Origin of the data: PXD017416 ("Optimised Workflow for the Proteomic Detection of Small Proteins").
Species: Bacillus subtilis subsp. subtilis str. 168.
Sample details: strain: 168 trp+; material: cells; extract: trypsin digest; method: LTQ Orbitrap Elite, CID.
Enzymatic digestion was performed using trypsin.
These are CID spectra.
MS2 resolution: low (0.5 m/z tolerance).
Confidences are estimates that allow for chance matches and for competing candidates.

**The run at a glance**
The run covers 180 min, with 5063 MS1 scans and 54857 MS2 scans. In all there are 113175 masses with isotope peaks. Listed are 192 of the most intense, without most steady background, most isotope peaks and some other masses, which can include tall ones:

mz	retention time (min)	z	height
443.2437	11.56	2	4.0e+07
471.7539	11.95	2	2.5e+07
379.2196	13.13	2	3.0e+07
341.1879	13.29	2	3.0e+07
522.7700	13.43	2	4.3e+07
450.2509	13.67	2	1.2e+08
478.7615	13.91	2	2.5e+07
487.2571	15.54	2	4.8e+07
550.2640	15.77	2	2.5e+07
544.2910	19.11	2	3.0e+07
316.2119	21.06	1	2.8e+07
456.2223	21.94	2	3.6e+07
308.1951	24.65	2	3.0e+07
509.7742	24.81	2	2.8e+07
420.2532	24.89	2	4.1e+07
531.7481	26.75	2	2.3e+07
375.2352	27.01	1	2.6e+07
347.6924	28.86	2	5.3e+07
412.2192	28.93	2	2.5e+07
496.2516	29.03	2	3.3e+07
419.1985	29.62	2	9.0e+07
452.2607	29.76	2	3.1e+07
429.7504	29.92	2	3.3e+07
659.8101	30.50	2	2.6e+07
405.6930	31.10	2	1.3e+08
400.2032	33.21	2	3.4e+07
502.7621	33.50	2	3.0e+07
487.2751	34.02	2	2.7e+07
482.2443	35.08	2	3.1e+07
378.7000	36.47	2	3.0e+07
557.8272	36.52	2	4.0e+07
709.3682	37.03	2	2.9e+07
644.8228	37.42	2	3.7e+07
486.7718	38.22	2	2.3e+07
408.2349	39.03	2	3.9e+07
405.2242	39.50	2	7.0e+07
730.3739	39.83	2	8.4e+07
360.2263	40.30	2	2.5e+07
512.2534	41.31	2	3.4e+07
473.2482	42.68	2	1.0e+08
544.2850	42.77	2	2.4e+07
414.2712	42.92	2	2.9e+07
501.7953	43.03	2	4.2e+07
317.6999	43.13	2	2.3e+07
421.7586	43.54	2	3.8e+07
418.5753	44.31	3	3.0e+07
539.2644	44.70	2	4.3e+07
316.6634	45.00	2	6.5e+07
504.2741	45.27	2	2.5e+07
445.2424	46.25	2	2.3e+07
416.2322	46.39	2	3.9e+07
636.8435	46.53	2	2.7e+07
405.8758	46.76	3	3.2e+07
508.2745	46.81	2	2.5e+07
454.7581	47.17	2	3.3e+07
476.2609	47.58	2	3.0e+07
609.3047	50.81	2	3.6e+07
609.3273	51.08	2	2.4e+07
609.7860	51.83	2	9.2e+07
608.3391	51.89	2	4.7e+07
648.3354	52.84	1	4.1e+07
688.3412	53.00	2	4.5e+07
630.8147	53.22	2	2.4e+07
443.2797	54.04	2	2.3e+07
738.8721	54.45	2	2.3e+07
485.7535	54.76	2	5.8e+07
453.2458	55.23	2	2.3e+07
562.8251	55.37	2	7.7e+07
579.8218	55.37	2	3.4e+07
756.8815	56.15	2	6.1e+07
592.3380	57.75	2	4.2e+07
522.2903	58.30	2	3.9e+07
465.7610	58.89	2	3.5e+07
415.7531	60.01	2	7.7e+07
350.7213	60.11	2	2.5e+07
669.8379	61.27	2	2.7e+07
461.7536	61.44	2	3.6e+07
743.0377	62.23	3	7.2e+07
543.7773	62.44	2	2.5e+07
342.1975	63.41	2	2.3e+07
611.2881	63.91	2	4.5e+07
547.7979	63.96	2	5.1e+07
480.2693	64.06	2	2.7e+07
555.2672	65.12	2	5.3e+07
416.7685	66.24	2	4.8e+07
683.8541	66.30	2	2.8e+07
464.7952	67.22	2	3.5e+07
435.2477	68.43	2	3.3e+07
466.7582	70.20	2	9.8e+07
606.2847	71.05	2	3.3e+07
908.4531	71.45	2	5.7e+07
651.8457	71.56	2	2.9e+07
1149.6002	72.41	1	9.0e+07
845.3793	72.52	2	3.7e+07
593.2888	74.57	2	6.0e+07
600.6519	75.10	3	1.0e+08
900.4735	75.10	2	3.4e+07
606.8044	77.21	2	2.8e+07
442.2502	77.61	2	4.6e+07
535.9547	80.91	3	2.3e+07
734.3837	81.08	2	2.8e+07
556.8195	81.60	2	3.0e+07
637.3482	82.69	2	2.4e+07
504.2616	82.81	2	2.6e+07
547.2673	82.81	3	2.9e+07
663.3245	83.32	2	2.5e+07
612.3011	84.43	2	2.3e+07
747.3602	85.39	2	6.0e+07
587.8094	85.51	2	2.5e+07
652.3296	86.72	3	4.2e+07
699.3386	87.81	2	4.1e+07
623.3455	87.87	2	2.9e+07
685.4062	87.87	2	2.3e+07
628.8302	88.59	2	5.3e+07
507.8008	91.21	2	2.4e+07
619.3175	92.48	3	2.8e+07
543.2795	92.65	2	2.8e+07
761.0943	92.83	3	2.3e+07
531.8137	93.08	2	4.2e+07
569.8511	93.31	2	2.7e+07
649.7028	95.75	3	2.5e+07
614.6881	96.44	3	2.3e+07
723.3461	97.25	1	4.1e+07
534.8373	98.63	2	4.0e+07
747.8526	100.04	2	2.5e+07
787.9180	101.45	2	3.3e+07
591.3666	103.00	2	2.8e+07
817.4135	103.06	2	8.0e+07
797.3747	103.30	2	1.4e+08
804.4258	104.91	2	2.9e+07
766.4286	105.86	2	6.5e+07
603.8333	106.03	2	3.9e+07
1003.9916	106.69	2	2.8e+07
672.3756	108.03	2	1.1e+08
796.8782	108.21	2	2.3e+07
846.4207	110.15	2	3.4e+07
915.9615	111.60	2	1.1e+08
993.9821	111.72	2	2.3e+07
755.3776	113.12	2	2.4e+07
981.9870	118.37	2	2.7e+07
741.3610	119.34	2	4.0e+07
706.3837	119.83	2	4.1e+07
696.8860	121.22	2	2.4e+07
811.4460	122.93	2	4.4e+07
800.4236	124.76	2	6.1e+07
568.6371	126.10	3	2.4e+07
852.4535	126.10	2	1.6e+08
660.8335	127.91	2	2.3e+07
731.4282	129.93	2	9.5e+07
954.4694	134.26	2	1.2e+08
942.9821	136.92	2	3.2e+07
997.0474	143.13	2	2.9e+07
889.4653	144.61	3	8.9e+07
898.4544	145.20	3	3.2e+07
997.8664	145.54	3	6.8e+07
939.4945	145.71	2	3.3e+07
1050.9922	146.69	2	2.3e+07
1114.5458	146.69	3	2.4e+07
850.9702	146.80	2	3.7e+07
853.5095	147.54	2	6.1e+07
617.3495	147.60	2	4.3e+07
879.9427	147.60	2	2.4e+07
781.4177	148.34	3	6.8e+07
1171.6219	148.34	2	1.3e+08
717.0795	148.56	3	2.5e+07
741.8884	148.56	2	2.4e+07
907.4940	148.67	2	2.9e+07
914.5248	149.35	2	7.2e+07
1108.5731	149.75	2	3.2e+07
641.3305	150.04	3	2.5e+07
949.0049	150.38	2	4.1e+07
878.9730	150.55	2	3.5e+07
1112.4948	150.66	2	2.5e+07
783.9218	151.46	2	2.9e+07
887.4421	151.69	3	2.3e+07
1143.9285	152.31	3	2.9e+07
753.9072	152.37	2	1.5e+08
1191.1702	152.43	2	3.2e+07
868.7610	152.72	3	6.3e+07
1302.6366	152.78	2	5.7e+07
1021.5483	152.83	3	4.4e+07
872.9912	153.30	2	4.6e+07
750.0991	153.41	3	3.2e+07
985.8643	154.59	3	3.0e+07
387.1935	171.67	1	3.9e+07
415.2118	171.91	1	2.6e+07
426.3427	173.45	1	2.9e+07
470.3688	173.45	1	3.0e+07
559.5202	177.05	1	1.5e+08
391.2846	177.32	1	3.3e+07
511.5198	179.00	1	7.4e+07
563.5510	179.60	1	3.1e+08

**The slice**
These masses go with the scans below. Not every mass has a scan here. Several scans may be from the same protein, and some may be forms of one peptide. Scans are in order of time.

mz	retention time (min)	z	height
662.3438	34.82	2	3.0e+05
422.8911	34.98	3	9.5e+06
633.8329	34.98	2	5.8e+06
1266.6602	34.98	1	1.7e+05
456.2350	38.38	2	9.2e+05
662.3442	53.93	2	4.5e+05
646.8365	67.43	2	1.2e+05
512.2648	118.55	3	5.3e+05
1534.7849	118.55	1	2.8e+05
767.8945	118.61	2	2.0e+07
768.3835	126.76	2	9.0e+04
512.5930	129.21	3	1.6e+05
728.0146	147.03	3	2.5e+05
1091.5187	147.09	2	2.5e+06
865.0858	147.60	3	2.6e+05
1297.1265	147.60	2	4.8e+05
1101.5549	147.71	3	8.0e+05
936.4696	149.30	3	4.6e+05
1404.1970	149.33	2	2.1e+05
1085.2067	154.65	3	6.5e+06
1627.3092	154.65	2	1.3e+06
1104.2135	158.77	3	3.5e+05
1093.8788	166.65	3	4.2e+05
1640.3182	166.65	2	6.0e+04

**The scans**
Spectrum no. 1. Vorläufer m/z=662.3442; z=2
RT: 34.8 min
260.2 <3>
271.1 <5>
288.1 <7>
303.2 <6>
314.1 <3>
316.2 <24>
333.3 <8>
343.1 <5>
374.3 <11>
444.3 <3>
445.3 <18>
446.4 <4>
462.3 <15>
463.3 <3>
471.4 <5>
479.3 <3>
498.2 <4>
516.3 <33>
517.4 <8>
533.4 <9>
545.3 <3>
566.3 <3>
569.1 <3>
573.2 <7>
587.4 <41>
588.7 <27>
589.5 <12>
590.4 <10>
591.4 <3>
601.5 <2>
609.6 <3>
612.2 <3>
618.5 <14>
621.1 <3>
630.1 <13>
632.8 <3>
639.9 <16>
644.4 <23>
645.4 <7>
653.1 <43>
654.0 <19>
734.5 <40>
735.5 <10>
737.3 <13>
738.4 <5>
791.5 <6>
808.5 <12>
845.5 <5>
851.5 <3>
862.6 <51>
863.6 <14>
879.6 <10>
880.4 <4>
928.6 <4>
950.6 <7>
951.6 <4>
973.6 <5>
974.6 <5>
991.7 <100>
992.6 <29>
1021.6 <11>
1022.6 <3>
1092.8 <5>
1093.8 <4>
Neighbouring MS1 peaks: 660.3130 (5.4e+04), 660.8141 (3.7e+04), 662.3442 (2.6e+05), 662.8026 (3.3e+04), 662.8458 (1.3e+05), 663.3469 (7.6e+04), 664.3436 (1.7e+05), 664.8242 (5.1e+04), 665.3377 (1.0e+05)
What each peak is:
* 303.2 = y3 +AGR
* 374.3 = y4 +A
* 516.3 = y6 +AA
* 587.4 = y7 +A
* 734.5 = y8 +F
* 862.6 = y9 +Q
* 991.7 = y10 +E
* 333.3 = b2 +(cam)-FK
* 462.3 = b3 +E
* 737.3 = b5 +QF
* 808.5 = b6 +A
* 879.6 = b7 +A
* 950.6 = b8 +A
* 1021.6 = b9 +A
* 1092.8 = b10 +A
* 845.5 = y9-NH3
* 973.6 = y10-H2O
* 974.6 = y10-NH3
* 316.2 = b2-NH3
* 444.3 = b3-H2O
* 573.2 = b4-NH3
* 791.5 = b6-NH3
* 851.5 = a7
* 445.3 = y5 or b3-NH3
* 653.1 = precursor-H2O++
* 463.3 = b3 isotope
* 517.4 = y6 isotope
* 735.5 = y8 isotope
* 738.4 = b5 isotope
* 863.6 = y9 isotope
* 880.4 = b7 isotope
* 951.6 = b8 isotope
* 992.6 = y10 isotope
* 1022.6 = b9 isotope
* 1093.8 = b10 isotope
Hits:
1. (cam)-FKEQFAAAAAGR - about even, 50%
2. FK(cam)EQFAAAAAGR - less likely, 25%
3. none of these - less likely, 25%
These differ only in where the modification sits.
Source protein: Superoxide dismutase [Mn] (sodA, P54375), if the peptide is right

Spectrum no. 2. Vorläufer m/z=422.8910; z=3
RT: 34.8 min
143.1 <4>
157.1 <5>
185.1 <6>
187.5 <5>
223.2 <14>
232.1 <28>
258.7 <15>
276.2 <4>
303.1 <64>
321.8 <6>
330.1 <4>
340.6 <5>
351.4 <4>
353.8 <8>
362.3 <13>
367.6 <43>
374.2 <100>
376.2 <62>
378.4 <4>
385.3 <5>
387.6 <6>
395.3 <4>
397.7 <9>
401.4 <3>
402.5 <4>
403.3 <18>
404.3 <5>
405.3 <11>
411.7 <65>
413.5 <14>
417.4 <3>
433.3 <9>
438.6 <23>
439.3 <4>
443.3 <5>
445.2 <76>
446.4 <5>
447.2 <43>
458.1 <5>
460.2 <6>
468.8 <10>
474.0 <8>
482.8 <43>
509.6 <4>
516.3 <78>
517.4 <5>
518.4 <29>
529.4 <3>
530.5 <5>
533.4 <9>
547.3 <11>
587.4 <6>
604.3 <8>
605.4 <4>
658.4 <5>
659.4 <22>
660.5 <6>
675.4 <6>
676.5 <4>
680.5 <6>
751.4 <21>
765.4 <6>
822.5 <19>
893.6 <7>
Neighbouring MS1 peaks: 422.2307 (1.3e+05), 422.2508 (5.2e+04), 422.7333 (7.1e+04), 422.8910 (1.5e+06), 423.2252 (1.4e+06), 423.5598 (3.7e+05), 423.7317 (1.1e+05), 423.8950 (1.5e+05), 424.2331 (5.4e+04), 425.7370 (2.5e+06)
What each peak is:
* 232.1 = y2 +GR
* 303.1 = y3 +A
* 374.2 = y4 +A
* 445.2 = y5 +A
* 223.2 = y5++
* 516.3 = y6 +A
* 258.7 = y6++
* 587.4 = y7 +A
* 367.6 = y8++ +F
* 276.2 = b2 +FK
* 405.3 = b3 +E
* 533.4 = b4 +Q
* 340.6 = b5++ +F
* 751.4 = b6 +A
* 376.2 = b6++
* 822.5 = b7 +A
* 411.7 = b7++
* 893.6 = b8 +A
* 447.2 = b8++
* 482.8 = b9++ +A
* 518.4 = b10++ +A
* 157.1 = y1-H2O
* 446.4 = y5 isotope
* 517.4 = y6 isotope
Hits:
1. FKEQFAAAAAGR - almost certain, 99%
Source protein: Superoxide dismutase [Mn] (sodA, P54375)

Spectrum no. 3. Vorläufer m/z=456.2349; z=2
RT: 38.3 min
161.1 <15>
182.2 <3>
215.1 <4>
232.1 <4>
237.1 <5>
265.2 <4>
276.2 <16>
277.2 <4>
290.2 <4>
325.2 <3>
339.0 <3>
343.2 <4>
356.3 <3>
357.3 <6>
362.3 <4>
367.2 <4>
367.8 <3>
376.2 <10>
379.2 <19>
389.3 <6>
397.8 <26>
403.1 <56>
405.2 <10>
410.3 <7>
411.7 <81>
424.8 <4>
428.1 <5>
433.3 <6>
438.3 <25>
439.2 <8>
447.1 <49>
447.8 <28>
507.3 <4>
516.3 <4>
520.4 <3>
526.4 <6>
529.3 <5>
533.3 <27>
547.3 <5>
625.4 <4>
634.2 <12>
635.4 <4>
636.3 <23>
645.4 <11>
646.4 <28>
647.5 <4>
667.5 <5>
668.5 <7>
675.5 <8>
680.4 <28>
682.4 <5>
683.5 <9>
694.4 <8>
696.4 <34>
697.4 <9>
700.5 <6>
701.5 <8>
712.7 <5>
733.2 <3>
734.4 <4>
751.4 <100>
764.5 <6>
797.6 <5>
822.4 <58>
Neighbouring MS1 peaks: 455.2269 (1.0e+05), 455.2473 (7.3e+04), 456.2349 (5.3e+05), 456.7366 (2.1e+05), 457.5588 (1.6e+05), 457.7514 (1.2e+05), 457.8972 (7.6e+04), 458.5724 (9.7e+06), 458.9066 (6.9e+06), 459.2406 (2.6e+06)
Compared with scan 2, this peptide measures about 355.20 Da lighter. The peaks in common include that scan's b2, b3, b4, b6, b6++, b7 and b7++. Moved by the same mass: scan 2's y6 to 161.1 (y2 here), y7 to 232.1 (y3 here).
What each peak is:
* 161.1 = y2 +AA
* 232.1 = y3 +A
* 379.2 = y4 +F
* 507.3 = y5 +Q
* 636.3 = y6 +E
* 276.2 = b2 +FK
* 405.2 = b3 +E
* 533.3 = b4 +Q
* 680.4 = b5 +F
* 751.4 = b6 +A
* 376.2 = b6++
* 822.4 = b7 +A
* 411.7 = b7++
* 516.3 = b4-NH3
* 734.4 = b6-NH3
* 447.1 = precursor-H2O++
Hits:
1. FKEQFAAA - almost certain, 99%
Source protein: Superoxide dismutase [Mn] (sodA, P54375)

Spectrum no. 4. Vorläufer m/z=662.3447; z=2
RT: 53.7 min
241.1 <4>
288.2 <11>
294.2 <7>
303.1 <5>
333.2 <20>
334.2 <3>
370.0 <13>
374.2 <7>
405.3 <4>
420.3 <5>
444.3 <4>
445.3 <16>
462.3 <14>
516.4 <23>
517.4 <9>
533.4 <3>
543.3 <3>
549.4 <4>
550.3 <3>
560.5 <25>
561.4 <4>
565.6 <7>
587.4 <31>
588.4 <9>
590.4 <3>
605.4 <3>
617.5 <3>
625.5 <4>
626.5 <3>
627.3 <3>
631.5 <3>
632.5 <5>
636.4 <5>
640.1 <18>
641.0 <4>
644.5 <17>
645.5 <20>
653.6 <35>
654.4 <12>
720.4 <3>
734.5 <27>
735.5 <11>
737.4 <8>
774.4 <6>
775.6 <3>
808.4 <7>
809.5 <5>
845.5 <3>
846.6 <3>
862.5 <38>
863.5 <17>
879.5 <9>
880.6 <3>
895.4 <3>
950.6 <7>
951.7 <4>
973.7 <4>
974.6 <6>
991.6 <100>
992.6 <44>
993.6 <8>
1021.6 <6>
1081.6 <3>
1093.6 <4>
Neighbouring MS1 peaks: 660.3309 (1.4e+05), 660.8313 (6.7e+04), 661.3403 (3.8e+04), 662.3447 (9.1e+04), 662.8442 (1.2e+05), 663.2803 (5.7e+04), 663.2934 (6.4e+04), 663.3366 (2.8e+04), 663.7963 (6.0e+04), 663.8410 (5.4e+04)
Compared with scan 2, this peptide measures about 57.02 Da heavier. Recurring here: that scan's y3, y4, y6 and y7. Shifted by that mass: that scan's b2 to 333.2, b3 to 462.3, b4 to 590.4, b6 to 808.4, b7 to 879.5.
What each peak is:
* 303.1 = y3 +AGR
* 374.2 = y4 +A
* 516.4 = y6 +AA
* 587.4 = y7 +A
* 294.2 = y7++
* 734.5 = y8 +F
* 862.5 = y9 +Q
* 991.6 = y10 +E
* 560.5 = y11++ +K
* 333.2 = b2 +(cam)-FK
* 462.3 = b3 +E
* 590.4 = b4 +Q
* 737.4 = b5 +F
* 808.4 = b6 +A
* 879.5 = b7 +A
* 950.6 = b8 +A
* 1021.6 = b9 +A
* 845.5 = y9-NH3
* 444.3 = b3-H2O
* 720.4 = b5-NH3
* 445.3 = y5 or b3-NH3
* 653.6 = precursor-H2O++
* 517.4 = y6 isotope
* 588.4 = y7 isotope
* 735.5 = y8 isotope
* 863.5 = y9 isotope
* 880.6 = b7 isotope
* 951.7 = b8 isotope
* 992.6 = y10 isotope
Hits:
1. (cam)-FKEQFAAAAAGR - more likely than not, 70%
2. none of these - less likely, 30%
Source protein: Superoxide dismutase [Mn] (sodA, P54375), if the peptide is right

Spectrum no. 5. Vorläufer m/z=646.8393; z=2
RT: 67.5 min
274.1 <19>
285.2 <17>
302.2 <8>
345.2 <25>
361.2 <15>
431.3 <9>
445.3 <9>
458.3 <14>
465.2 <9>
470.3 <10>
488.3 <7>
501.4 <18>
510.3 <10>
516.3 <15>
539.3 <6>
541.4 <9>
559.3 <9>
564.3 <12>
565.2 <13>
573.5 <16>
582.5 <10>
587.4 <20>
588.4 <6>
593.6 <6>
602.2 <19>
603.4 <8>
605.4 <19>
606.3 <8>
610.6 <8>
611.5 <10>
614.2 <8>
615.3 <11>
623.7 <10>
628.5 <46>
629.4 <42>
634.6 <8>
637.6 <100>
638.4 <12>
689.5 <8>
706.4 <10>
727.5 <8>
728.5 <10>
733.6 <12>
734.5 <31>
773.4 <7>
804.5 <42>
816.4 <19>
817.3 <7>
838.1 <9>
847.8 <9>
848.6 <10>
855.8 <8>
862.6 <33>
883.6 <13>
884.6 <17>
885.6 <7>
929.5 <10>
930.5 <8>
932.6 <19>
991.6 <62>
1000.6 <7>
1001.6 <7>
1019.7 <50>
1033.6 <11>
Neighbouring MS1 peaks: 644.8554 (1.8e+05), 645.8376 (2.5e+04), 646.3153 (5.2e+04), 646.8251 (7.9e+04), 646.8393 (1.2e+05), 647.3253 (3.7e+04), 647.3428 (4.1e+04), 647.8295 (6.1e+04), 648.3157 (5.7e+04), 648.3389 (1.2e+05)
Compared with scan 2, the neutral mass is about 26.01 Da heavier. Recurring here: scan 2's y5, y6 and y7. Shifted by that mass: that scan's b2 to 302.2, b3 to 431.3, b4 to 559.3, b7 to 848.6.
What each peak is:
* 445.3 = y5
* 516.3 = y6 +A
* 587.4 = y7 +A
* 734.5 = y8 +F
* 862.6 = y9 +Q
* 991.6 = y10 +E
* 302.2 = b2 +(+26)-FK
* 431.3 = b3 +E
* 559.3 = b4 +Q
* 706.4 = b5 +F
* 848.6 = b7 +AA
* 541.4 = b4-H2O
* 689.5 = b5-NH3
* 1033.6 = a10
* 285.2 = b2-NH3 or y3-H2O
* 637.6 = precursor-H2O++
* 588.4 = y7 isotope
Hits:
1. (+26)-FKEQFAAAAAGR - more likely than not, 80%
2. none of these - less likely, 20%
Source protein: Superoxide dismutase [Mn] (sodA, P54375), if the peptide is right

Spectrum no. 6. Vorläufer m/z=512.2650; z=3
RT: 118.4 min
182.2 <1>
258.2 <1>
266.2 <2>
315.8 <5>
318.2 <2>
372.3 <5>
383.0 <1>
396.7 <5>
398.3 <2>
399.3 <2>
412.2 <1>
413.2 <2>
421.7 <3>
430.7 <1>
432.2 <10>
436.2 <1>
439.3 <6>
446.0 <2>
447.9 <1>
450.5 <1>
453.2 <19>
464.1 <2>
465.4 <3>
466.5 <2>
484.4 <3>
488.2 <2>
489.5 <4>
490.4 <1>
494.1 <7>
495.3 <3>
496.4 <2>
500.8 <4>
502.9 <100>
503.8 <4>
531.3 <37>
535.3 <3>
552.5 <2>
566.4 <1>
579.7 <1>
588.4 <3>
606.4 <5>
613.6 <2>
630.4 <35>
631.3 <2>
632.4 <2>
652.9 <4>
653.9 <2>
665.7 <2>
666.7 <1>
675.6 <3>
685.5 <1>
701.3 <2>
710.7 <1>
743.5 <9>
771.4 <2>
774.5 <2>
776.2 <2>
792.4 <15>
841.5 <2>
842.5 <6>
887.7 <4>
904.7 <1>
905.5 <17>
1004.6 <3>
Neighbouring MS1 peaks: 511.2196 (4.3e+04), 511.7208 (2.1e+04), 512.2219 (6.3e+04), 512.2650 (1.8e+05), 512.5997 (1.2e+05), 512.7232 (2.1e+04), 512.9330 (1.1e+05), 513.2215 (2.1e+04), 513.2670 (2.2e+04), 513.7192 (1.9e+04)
What each peak is:
* 432.2 = y4
* 531.3 = y5 +V
* 630.4 = y6 +V
* 315.8 = y6++
* 743.5 = y7 +L
* 372.3 = y7++
* 465.4 = y8++ +W
* 500.8 = y9++ +A
* 535.3 = b5
* 606.4 = b6 +A
* 792.4 = b7 +W
* 396.7 = b7++
* 905.5 = b8 +L
* 453.2 = b8++
* 1004.6 = b9 +V
* 502.9 = b9++
* 552.5 = b10++ +V
* 588.4 = b6-H2O
* 774.5 = b7-H2O
* 631.3 = y6 isotope
Hits:
1. FGSGWAWLVVNNGK - almost certain, 99%
Source protein: Superoxide dismutase [Mn] (sodA, P54375)

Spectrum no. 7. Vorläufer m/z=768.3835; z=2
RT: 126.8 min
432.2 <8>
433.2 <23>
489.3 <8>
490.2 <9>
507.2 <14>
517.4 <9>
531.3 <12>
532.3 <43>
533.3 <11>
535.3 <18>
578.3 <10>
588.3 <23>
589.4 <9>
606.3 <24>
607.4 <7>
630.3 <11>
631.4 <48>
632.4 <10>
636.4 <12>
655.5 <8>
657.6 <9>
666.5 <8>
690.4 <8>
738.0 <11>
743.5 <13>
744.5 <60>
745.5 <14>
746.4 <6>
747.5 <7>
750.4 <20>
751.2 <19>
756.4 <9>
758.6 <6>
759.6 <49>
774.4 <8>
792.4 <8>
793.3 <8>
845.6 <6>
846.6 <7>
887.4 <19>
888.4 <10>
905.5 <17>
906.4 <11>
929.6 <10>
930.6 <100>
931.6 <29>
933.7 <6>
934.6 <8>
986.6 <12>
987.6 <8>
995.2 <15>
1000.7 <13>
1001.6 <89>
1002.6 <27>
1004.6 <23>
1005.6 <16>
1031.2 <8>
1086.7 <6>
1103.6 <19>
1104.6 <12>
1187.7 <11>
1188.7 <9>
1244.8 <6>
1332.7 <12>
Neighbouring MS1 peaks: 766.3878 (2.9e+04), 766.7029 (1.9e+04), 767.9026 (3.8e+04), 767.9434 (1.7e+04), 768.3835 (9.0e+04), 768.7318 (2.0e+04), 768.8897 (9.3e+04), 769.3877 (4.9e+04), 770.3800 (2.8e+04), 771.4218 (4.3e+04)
Compared with scan 6, the neutral mass is about 0.98 Da heavier. The peaks in common include that scan's b5, b6, b7, b8 and b9.
What each peak is:
* 433.2 = y4
* 532.3 = y5 +V
* 631.4 = y6 +V
* 744.5 = y7 +L
* 930.6 = y8 +W
* 1001.6 = y9 +A
* 1187.7 = y10 +W
* 1244.8 = y11 +G
* 666.5 = y12++ +S
* 535.3 = b5
* 606.3 = b6 +A
* 792.4 = b7 +W
* 905.5 = b8 +L
* 1004.6 = b9 +V
* 1103.6 = b10 +V
* 1332.7 = b12 +NN(deam)
* 517.4 = b5-H2O
* 588.3 = b6-H2O
* 774.4 = b7-H2O
* 887.4 = b8-H2O
* 986.6 = b9-H2O
* 1086.7 = b10-NH3
* 578.3 = a6
* 759.6 = precursor-H2O++
* 533.3 = y5 isotope
* 589.4 = b6-H2O isotope
* 607.4 = b6 isotope
* 632.4 = y6 isotope
* 745.5 = y7 isotope
* 888.4 = b8-H2O isotope
* 906.4 = b8 isotope
* 931.6 = y8 isotope
* 987.6 = b9-H2O isotope
* 1002.6 = y9 isotope
* 1005.6 = b9 isotope
* 1104.6 = b10 isotope
* 1188.7 = y10 isotope
Hits:
1. FGSGWAWLVVNN(deam)GK - highly likely, 90%
2. FGSGWAWLVVN(deam)NGK - less likely, 10%
These differ only in where the modification sits.
Source protein: Superoxide dismutase [Mn] (sodA, P54375)

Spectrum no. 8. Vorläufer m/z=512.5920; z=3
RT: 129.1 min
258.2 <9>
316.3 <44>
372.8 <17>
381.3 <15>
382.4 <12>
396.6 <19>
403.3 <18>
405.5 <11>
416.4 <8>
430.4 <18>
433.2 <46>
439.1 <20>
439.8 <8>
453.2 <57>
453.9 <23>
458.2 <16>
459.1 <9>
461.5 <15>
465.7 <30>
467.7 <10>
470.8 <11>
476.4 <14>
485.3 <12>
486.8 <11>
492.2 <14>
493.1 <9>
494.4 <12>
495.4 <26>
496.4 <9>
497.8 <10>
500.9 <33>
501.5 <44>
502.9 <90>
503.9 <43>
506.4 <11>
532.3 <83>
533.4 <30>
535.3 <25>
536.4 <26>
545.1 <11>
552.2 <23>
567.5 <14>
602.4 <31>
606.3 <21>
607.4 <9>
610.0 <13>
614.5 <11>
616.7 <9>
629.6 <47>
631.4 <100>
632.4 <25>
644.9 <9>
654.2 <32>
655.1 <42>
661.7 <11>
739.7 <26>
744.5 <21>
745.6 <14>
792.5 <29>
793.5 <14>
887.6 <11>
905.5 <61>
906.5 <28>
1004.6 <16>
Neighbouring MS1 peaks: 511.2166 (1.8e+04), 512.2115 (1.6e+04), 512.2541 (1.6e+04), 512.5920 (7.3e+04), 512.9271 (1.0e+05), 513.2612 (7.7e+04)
The same neutral mass as scan 7, in a different charge state, but 2 min later. The peaks in common include that scan's b6, b7, b8, b9, y4, y5, y6 and y7.
What each peak is:
* 433.2 = y4
* 532.3 = y5 +V
* 631.4 = y6 +V
* 316.3 = y6++
* 744.5 = y7 +L
* 372.8 = y7++
* 465.7 = y8++ +W
* 501.5 = y9++ +A
* 535.3 = b5
* 606.3 = b6 +A
* 792.5 = b7 +W
* 905.5 = b8 +L
* 453.2 = b8++
* 1004.6 = b9 +V
* 502.9 = b9++
* 533.4 = y5 isotope
* 607.4 = b6 isotope
* 632.4 = y6 isotope
* 793.5 = b7 isotope
* 906.5 = b8 isotope
Hits:
1. FGSGWAWLVVNN(deam)GK - about even, 60%
2. FGSGWAWLVVN(deam)NGK - less likely, 30%
These differ only in where the modification sits.
Source protein: Superoxide dismutase [Mn] (sodA, P54375)

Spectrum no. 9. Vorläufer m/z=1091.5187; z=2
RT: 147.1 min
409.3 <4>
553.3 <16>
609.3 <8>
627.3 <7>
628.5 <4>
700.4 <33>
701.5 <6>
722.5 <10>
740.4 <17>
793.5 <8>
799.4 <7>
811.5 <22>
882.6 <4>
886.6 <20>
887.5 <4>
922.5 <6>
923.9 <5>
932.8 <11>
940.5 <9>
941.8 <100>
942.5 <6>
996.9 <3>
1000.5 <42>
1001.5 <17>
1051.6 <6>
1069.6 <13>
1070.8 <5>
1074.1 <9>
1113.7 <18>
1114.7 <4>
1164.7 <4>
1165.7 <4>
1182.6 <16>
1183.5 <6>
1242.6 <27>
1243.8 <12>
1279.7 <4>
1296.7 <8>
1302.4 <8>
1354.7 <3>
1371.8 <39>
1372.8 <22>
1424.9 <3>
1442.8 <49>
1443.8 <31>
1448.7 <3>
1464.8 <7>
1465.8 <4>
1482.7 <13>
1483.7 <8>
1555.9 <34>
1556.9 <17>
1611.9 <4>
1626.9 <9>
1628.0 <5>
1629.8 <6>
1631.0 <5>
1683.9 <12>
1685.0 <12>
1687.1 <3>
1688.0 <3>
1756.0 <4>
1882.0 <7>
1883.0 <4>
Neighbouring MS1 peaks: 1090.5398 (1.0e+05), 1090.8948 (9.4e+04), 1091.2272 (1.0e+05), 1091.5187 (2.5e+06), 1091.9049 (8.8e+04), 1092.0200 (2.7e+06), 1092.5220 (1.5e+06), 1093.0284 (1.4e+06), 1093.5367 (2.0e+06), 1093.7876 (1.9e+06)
What each peak is:
* 409.3 = y3 +FDK
* 553.3 = y5 +GS
* 700.4 = y6 +F
* 799.4 = y7 +V
* 886.6 = y8 +S
* 1000.5 = y9 +N
* 1113.7 = y10 +I
* 1242.6 = y11 +E
* 1371.8 = y12 +E
* 1442.8 = y13 +A
* 1555.9 = y14 +L
* 1626.9 = y15 +A
* 1683.9 = y16 +G
* 1882.0 = y18 +PT
* 941.8 = y18++
* 627.3 = b8
* 740.4 = b9 +L
* 811.5 = b10 +A
* 940.5 = b11 +E
* 1069.6 = b12 +E
* 1182.6 = b13 +I
* 1296.7 = b14 +N
* 1482.7 = b16 +SV
* 1629.8 = b17 +F
* 1354.7 = y12-NH3
* 932.8 = y18-H2O++
* 609.3 = b8-H2O
* 722.5 = b9-H2O
* 793.5 = b10-H2O
* 922.5 = b11-H2O
* 1051.6 = b12-H2O
* 1164.7 = b13-H2O
* 1279.7 = b14-NH3
* 1464.8 = b16-H2O
* 1611.9 = b17-H2O
* 1756.0 = b19-H2O
* 701.5 = y6 isotope
* 887.5 = y8 isotope
* 1001.5 = y9 isotope
* 1070.8 = b12 isotope
* 1114.7 = y10 isotope
* 1165.7 = b13-H2O isotope
* 1183.5 = b13 isotope
* 1243.8 = y11 isotope
* 1372.8 = y12 isotope
* 1443.8 = y13 isotope
* 1483.7 = b16 isotope
* 1556.9 = y14 isotope
* 1628.0 = y15 isotope
* 1631.0 = b17 isotope
* 1685.0 = y16 isotope
* 1883.0 = y18 isotope
Hits:
1. GGGEPTGALAEEINSVFGSFDK - almost certain, 99%
Source protein: Superoxide dismutase [Mn] (sodA, P54375)

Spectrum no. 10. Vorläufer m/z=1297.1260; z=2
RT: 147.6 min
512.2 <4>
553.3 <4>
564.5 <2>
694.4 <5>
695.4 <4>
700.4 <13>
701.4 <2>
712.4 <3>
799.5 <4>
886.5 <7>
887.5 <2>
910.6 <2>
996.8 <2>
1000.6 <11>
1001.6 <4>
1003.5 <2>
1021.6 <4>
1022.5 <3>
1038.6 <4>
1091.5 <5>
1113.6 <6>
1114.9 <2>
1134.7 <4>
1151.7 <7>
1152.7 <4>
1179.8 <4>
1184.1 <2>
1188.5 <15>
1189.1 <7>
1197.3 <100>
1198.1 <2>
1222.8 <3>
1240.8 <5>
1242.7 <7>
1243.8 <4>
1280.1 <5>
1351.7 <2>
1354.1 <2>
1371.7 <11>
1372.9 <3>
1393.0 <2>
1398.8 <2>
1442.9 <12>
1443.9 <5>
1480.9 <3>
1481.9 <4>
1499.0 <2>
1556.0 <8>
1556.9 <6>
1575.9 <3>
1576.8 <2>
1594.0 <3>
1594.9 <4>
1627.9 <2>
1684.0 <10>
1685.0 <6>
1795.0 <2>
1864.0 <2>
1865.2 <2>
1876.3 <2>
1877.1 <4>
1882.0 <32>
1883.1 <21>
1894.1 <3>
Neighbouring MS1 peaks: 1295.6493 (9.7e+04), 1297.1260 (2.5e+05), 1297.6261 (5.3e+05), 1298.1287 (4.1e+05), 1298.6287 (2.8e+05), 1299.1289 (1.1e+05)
Compared with scan 9, the neutral mass is about 411.21 Da heavier. Shared peaks include scan 9's y9, y10, y11, y12, y13, y14, y16 and y18. Moved by the same mass: scan 9's b8 to 1038.6 (b12 here), b9 to 1151.7 (b13 here), b10 to 1222.8 (b14 here), b11 to 1351.7 (b15 here), b12 to 1480.9 (b16 here).
What each peak is:
* 553.3 = y5
* 700.4 = y6 +F
* 799.5 = y7 +V
* 886.5 = y8 +S
* 1000.6 = y9 +N
* 1113.6 = y10 +I
* 1242.7 = y11 +E
* 1371.7 = y12 +E
* 1442.9 = y13 +A
* 1556.0 = y14 +L
* 1684.0 = y16 +GA
* 1882.0 = y18 +PT
* 1197.3 = y24++
* 1240.8 = y25++ +S
* 712.4 = b8
* 910.6 = b10 +PT
* 1038.6 = b12 +GA
* 1151.7 = b13 +L
* 1222.8 = b14 +A
* 1351.7 = b15 +E
* 1480.9 = b16 +E
* 1795.0 = b19 +INS
* 1894.1 = b20 +V
* 1864.0 = y18-H2O
* 1188.5 = y24-H2O++
* 694.4 = b8-H2O
* 1021.6 = b12-NH3
* 1134.7 = b13-NH3
* 1575.9 = b17-H2O
* 1877.1 = b20-NH3
* 701.4 = y6 isotope
* 887.5 = y8 isotope
* 1001.6 = y9 isotope
* 1152.7 = b13 isotope
* 1243.8 = y11 isotope
* 1372.9 = y12 isotope
* 1443.9 = y13 isotope
* 1556.9 = y14 isotope
* 1685.0 = y16 isotope
* 1883.1 = y18 isotope
Hits:
1. LSPNGGGEPTGALAEEINSVFGSFDK - almost certain, 99%
Source protein: Superoxide dismutase [Mn] (sodA, P54375)

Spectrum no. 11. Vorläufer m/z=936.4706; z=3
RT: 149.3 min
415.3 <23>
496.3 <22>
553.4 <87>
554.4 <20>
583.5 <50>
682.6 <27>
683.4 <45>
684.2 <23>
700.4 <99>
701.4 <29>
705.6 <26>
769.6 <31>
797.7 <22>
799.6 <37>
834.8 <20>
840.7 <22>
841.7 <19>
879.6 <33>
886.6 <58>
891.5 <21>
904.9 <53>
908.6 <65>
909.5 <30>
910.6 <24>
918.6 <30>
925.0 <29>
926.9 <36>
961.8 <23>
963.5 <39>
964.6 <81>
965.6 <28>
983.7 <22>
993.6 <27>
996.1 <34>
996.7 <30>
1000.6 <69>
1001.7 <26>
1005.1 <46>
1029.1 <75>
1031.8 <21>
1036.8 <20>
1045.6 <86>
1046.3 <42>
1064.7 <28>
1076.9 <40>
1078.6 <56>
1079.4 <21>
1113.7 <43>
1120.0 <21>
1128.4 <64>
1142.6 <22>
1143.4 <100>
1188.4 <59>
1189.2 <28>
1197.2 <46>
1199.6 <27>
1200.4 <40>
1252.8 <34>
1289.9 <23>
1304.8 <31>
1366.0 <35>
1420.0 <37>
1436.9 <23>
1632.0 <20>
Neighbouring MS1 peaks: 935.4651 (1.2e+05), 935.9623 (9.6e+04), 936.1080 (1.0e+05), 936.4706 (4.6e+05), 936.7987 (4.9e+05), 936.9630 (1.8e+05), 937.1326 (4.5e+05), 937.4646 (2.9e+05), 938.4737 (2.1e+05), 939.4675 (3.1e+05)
Compared with scan 10, the neutral mass is about 214.15 Da heavier. Shared peaks include scan 10's y5, y6, y7, y8, y9, y10 and y24++. Moved by the same mass: scan 10's b12 to 1252.8 (b14 here), b13 to 1366.0 (b15 here), b14 to 1436.9 (b16 here).
What each peak is:
* 496.3 = y4
* 553.4 = y5 +G
* 700.4 = y6 +F
* 799.6 = y7 +V
* 886.6 = y8 +S
* 1000.6 = y9 +N
* 1113.7 = y10 +I
* 1197.2 = y24++
* 415.3 = b4
* 797.7 = b9
* 1252.8 = b14
* 1366.0 = b15 +L
* 1436.9 = b16 +A
* 904.9 = b19++ +EEI
* 961.8 = b20++ +N
* 1005.1 = b21++ +S
* 1128.4 = b23++ +VF
* 1200.4 = b25++ +GS
* 682.6 = y6-H2O
* 983.7 = y9-NH3
* 996.1 = b21-H2O++
* 1045.6 = b22-H2O++
* 683.4 = b7 or b15++
* 554.4 = y5 isotope
* 701.4 = y6 isotope
* 1001.7 = y9 isotope
Hits:
1. TLLSPNGGGEPTGALAEEINSVFGSFDK - highly likely, 90%
Source protein: Superoxide dismutase [Mn] (sodA, P54375)

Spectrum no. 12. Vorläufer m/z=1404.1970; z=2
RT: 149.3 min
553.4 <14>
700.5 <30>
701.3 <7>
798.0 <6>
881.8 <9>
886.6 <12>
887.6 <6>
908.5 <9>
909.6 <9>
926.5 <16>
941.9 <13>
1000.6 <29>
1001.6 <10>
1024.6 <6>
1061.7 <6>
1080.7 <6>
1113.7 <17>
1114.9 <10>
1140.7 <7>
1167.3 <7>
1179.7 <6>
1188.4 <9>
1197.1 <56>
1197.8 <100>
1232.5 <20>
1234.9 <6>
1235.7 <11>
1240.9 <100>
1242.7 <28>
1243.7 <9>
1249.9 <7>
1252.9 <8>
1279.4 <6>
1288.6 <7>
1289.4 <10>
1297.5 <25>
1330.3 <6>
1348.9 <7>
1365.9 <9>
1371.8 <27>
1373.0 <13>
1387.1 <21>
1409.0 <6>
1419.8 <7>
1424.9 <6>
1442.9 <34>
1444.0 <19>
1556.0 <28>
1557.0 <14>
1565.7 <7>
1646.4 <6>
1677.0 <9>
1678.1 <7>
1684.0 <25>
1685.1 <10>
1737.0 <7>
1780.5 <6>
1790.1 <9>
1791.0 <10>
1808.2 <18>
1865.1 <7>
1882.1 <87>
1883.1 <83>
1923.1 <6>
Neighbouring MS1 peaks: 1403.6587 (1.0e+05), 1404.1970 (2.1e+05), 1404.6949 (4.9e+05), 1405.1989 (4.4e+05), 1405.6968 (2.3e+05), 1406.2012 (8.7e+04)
Same neutral mass as scan 11, in a different charge state and at about the same time. Recurring here: scan 11's b14, b15, y5, y6, y8, y9, y10 and y24++.
What each peak is:
* 553.4 = y5
* 700.5 = y6 +F
* 886.6 = y8 +SV
* 1000.6 = y9 +N
* 1113.7 = y10 +I
* 1242.7 = y11 +E
* 1371.8 = y12 +E
* 1442.9 = y13 +A
* 1556.0 = y14 +L
* 1684.0 = y16 +GA
* 1882.1 = y18 +PT
* 941.9 = y18++
* 1197.1 = y24++
* 1240.9 = y25++ +S
* 1297.5 = y26++ +L
* 926.5 = b10
* 1252.9 = b14
* 1365.9 = b15 +L
* 1808.2 = b19
* 1424.9 = y13-H2O
* 1865.1 = y18-NH3
* 1188.4 = y24-H2O++
* 908.5 = b10-H2O
* 909.6 = b10-NH3
* 1234.9 = b14-H2O
* 1235.7 = b14-NH3
* 1348.9 = b15-NH3
* 1419.8 = b16-NH3
* 1677.0 = b18-H2O
* 1790.1 = b19-H2O
* 887.6 = y8 isotope
* 1001.6 = y9 isotope
* 1114.9 = y10 isotope
* 1243.7 = y11 isotope
* 1373.0 = y12 isotope
* 1444.0 = y13 isotope
* 1557.0 = y14 isotope
* 1685.1 = y16 isotope
* 1791.0 = b19-H2O isotope
* 1883.1 = y18 isotope
Hits:
1. TLLSPNGGGEPTGALAEEINSVFGSFDK - almost certain, 99%
Source protein: Superoxide dismutase [Mn] (sodA, P54375)

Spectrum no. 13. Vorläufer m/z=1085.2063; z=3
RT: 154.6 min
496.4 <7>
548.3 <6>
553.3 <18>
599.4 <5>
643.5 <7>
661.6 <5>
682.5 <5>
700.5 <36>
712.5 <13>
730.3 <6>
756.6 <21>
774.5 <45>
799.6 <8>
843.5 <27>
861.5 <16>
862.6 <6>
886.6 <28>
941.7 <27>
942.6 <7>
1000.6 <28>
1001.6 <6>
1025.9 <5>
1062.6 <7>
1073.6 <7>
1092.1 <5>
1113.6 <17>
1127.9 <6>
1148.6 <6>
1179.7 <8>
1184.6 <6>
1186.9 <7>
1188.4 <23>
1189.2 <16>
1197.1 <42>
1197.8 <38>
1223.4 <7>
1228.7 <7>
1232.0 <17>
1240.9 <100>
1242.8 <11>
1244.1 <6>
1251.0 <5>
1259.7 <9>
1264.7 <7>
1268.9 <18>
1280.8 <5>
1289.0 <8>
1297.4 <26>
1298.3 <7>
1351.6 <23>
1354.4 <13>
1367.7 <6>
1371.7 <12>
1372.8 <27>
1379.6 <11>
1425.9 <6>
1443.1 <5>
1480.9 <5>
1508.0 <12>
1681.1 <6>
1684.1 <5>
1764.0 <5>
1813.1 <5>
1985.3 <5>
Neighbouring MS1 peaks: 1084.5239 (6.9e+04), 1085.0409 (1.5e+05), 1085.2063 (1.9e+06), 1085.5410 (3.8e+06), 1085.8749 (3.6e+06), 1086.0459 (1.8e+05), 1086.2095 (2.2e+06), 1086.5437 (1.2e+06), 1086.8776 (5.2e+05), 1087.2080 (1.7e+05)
Compared with scan 11, this peptide measures about 446.21 Da heavier. The peaks in common include that scan's y4, y5, y6, y7, y8, y9, y10 and y24++. Moved by the same mass, divided by the ion's charge: that scan's b4 to 861.5 (b7 here), b20++ to 1184.6 (b23++ here), b23++ to 1351.6 (b26++ here).
What each peak is:
* 496.4 = y4
* 553.3 = y5 +G
* 700.5 = y6 +F
* 799.6 = y7 +V
* 886.6 = y8 +S
* 1000.6 = y9 +N
* 1113.6 = y10 +I
* 1242.8 = y11 +E
* 1371.7 = y12 +E
* 941.7 = y18++
* 1148.6 = y23++
* 1197.1 = y24++ +P
* 1240.9 = y25++ +S
* 1297.4 = y26++ +L
* 548.3 = b4
* 774.5 = b6 +LL
* 861.5 = b7 +S
* 1372.8 = b13
* 1184.6 = b23++
* 1351.6 = b26++ +SVF
* 1379.6 = b27++ +G
* 682.5 = y6-H2O
* 756.6 = b6-H2O
* 843.5 = b7-H2O
* 1268.9 = b25-H2O++
* 1232.0 = y25-NH3++ or y25-H2O++
* 862.6 = b7 isotope
* 1001.6 = y9 isotope
Hits:
1. LFWTLLSPNGGGEPTGALAEEINSVFGSFDK - almost certain, 99%
Source protein: Superoxide dismutase [Mn] (sodA, P54375)

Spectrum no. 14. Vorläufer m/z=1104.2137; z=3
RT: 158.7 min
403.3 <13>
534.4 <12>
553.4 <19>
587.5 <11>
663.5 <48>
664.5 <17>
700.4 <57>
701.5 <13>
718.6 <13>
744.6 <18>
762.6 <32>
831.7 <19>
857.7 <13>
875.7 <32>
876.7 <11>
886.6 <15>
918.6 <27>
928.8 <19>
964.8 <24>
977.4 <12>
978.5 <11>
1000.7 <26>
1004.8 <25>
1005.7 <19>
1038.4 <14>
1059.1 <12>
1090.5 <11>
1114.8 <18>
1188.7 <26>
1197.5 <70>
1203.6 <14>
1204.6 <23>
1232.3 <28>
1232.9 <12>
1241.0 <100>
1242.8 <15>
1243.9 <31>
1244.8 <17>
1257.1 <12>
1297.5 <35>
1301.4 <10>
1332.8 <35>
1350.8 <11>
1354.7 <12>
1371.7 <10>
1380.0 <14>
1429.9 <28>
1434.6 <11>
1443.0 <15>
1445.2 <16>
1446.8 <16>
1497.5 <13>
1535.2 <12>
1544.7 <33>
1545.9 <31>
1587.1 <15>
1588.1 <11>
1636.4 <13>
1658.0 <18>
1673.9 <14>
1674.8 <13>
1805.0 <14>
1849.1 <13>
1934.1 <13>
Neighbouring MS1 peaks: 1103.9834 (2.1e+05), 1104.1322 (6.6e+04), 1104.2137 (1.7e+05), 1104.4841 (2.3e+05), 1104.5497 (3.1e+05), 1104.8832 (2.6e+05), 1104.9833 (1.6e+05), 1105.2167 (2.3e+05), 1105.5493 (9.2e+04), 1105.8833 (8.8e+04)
What each peak is:
* 553.4 = y5
* 700.4 = y6 +F
* 886.6 = y8 +SV
* 1000.7 = y9 +N
* 1242.8 = y11 +EI
* 1371.7 = y12 +E
* 1197.5 = y24++
* 1241.0 = y25++ +S
* 1497.5 = y29++
* 718.6 = b5
* 831.7 = b6 +L
* 918.6 = b7 +S
* 1243.9 = b11
* 1429.9 = b13 +GE
* 1380.0 = b26++
* 1354.7 = y12-NH3
* 587.5 = b4-H2O
* 1297.5 = y26++ or b25-H2O++
* 701.5 = y6 isotope
* 1244.8 = b11 isotope
Hits:
1. (cam)-LFWTLLSPNGGGEPTGALAEEINSVFGSFDK - about even, 40%
2. none of these - about even, 60%
Source protein: Superoxide dismutase [Mn] (sodA, P54375), if the peptide is right

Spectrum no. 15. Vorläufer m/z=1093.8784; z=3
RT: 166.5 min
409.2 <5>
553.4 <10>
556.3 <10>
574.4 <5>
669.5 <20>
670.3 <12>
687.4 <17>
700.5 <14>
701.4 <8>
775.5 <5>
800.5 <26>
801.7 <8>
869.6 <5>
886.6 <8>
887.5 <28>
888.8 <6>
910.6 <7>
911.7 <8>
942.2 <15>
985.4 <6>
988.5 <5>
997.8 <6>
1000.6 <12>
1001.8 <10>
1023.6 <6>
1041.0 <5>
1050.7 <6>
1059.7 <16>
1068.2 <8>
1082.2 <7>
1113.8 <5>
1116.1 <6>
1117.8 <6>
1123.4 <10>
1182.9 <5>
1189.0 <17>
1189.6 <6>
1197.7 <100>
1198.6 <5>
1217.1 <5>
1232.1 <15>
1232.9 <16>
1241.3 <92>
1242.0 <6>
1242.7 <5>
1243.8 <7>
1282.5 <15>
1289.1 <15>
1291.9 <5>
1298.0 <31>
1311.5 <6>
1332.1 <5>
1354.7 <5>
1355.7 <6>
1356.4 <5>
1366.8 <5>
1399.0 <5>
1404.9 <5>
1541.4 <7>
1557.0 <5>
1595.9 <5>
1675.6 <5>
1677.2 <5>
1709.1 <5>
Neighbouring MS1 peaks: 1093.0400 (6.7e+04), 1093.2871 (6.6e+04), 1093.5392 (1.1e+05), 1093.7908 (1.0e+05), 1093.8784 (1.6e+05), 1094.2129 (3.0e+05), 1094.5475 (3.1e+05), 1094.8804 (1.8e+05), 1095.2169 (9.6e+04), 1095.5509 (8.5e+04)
What each peak is:
* 409.2 = y3 +FDK
* 553.4 = y5 +GS
* 700.5 = y6 +F
* 886.6 = y8 +SV
* 1000.6 = y9 +N
* 1113.8 = y10 +I
* 1242.7 = y11 +E
* 574.4 = b4
* 687.4 = b5 +L
* 800.5 = b6 +L
* 887.5 = b7 +S
* 1354.7 = y12-NH3
* 556.3 = b4-H2O
* 669.5 = b5-H2O
* 910.6 = b18-H2O++
* 1189.0 = b23-H2O++ or y24-NH3++
* 701.4 = y6 isotope
* 1001.8 = y9 isotope
Hits:
1. (+26)-LFWTLLSPNGGGEPTGALAEEINSVFGSFDK - about even, 40%
2. none of these - about even, 60%
Source protein: Superoxide dismutase [Mn] (sodA, P54375), if the peptide is right

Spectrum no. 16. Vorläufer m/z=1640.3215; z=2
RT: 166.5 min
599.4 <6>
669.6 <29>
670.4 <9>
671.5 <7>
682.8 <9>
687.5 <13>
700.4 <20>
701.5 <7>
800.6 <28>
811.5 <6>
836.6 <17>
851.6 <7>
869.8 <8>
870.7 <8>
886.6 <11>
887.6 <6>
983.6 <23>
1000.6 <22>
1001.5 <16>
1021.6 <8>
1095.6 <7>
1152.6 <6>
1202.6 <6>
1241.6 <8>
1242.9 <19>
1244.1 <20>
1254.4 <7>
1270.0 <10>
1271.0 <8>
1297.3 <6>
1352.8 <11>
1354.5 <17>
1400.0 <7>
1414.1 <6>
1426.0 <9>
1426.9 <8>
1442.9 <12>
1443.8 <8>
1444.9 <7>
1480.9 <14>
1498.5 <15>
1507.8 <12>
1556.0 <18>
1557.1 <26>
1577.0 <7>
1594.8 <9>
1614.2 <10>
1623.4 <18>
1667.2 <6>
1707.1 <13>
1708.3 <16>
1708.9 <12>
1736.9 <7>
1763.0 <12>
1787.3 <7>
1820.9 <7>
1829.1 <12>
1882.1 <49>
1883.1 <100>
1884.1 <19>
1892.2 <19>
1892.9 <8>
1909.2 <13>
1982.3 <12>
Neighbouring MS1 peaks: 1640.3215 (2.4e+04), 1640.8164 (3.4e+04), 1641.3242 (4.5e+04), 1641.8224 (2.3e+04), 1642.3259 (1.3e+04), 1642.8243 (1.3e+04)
What each peak is:
* 700.4 = y6
* 886.6 = y8 +SV
* 1000.6 = y9 +N
* 1442.9 = y13
* 1556.0 = y14 +L
* 1882.1 = y18
* 1297.3 = y26++
* 687.5 = b5
* 800.6 = b6 +L
* 887.6 = b7 +S
* 1909.2 = b19
* 983.6 = y9-NH3
* 1095.6 = y10-H2O
* 669.6 = b5-H2O
* 1707.1 = b17-H2O
* 701.5 = y6 isotope
* 1001.5 = y9 isotope
* 1443.8 = y13 isotope
* 1708.3 = b17-H2O isotope
Hits:
1. (+26)-LFWTLLSPNGGGEPTGALAEEINSVFGSFDK - less likely, 35%
2. none of these - more likely than not, 65%
Source protein: Superoxide dismutase [Mn] (sodA, P54375), if the peptide is right

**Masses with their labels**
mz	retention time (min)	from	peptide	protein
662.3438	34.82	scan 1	(cam)-FKEQFAAAAAGR (only a guess)	sodA, if the peptide is right
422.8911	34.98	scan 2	FKEQFAAAAAGR	sodA
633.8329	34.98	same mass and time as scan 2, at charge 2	FKEQFAAAAAGR	sodA
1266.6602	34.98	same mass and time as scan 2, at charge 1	FKEQFAAAAAGR	sodA
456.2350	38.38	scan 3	FKEQFAAA	sodA
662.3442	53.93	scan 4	(cam)-FKEQFAAAAAGR (uncertain)	sodA, if the peptide is right
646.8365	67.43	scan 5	(+26)-FKEQFAAAAAGR (uncertain)	sodA, if the peptide is right
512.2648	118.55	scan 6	FGSGWAWLVVNNGK	sodA
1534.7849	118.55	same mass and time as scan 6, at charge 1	FGSGWAWLVVNNGK	sodA
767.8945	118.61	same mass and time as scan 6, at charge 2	FGSGWAWLVVNNGK	sodA
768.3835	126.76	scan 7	FGSGWAWLVVNN(deam)GK (site uncertain)	sodA
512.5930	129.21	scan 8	FGSGWAWLVVNN(deam)GK (site uncertain)	sodA
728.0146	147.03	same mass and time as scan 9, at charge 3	GGGEPTGALAEEINSVFGSFDK	sodA
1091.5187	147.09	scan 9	GGGEPTGALAEEINSVFGSFDK	sodA
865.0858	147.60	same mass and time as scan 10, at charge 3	LSPNGGGEPTGALAEEINSVFGSFDK	sodA
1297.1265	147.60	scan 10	LSPNGGGEPTGALAEEINSVFGSFDK	sodA
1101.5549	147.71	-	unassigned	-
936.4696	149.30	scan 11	TLLSPNGGGEPTGALAEEINSVFGSFDK	sodA
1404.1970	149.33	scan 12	TLLSPNGGGEPTGALAEEINSVFGSFDK	sodA
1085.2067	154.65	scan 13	LFWTLLSPNGGGEPTGALAEEINSVFGSFDK	sodA
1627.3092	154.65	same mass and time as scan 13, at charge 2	LFWTLLSPNGGGEPTGALAEEINSVFGSFDK	sodA
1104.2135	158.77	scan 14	(cam)-LFWTLLSPNGGGEPTGALAEEINSVFGSFDK (only a guess)	sodA, if the peptide is right
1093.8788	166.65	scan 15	(+26)-LFWTLLSPNGGGEPTGALAEEINSVFGSFDK (only a guess)	sodA, if the peptide is right
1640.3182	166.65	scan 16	(+26)-LFWTLLSPNGGGEPTGALAEEINSVFGSFDK (only a guess)	sodA, if the peptide is right

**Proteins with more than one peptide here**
- Scans 2, 3, 6, 7, 8, 9, 10, 11, 12 and 13: 7 peptides of Superoxide dismutase [Mn] (sodA, P54375). These scans cover residues 84-140 of its 202 residues. Scans 1, 4, 5, 14, 15 and 16 may belong here too.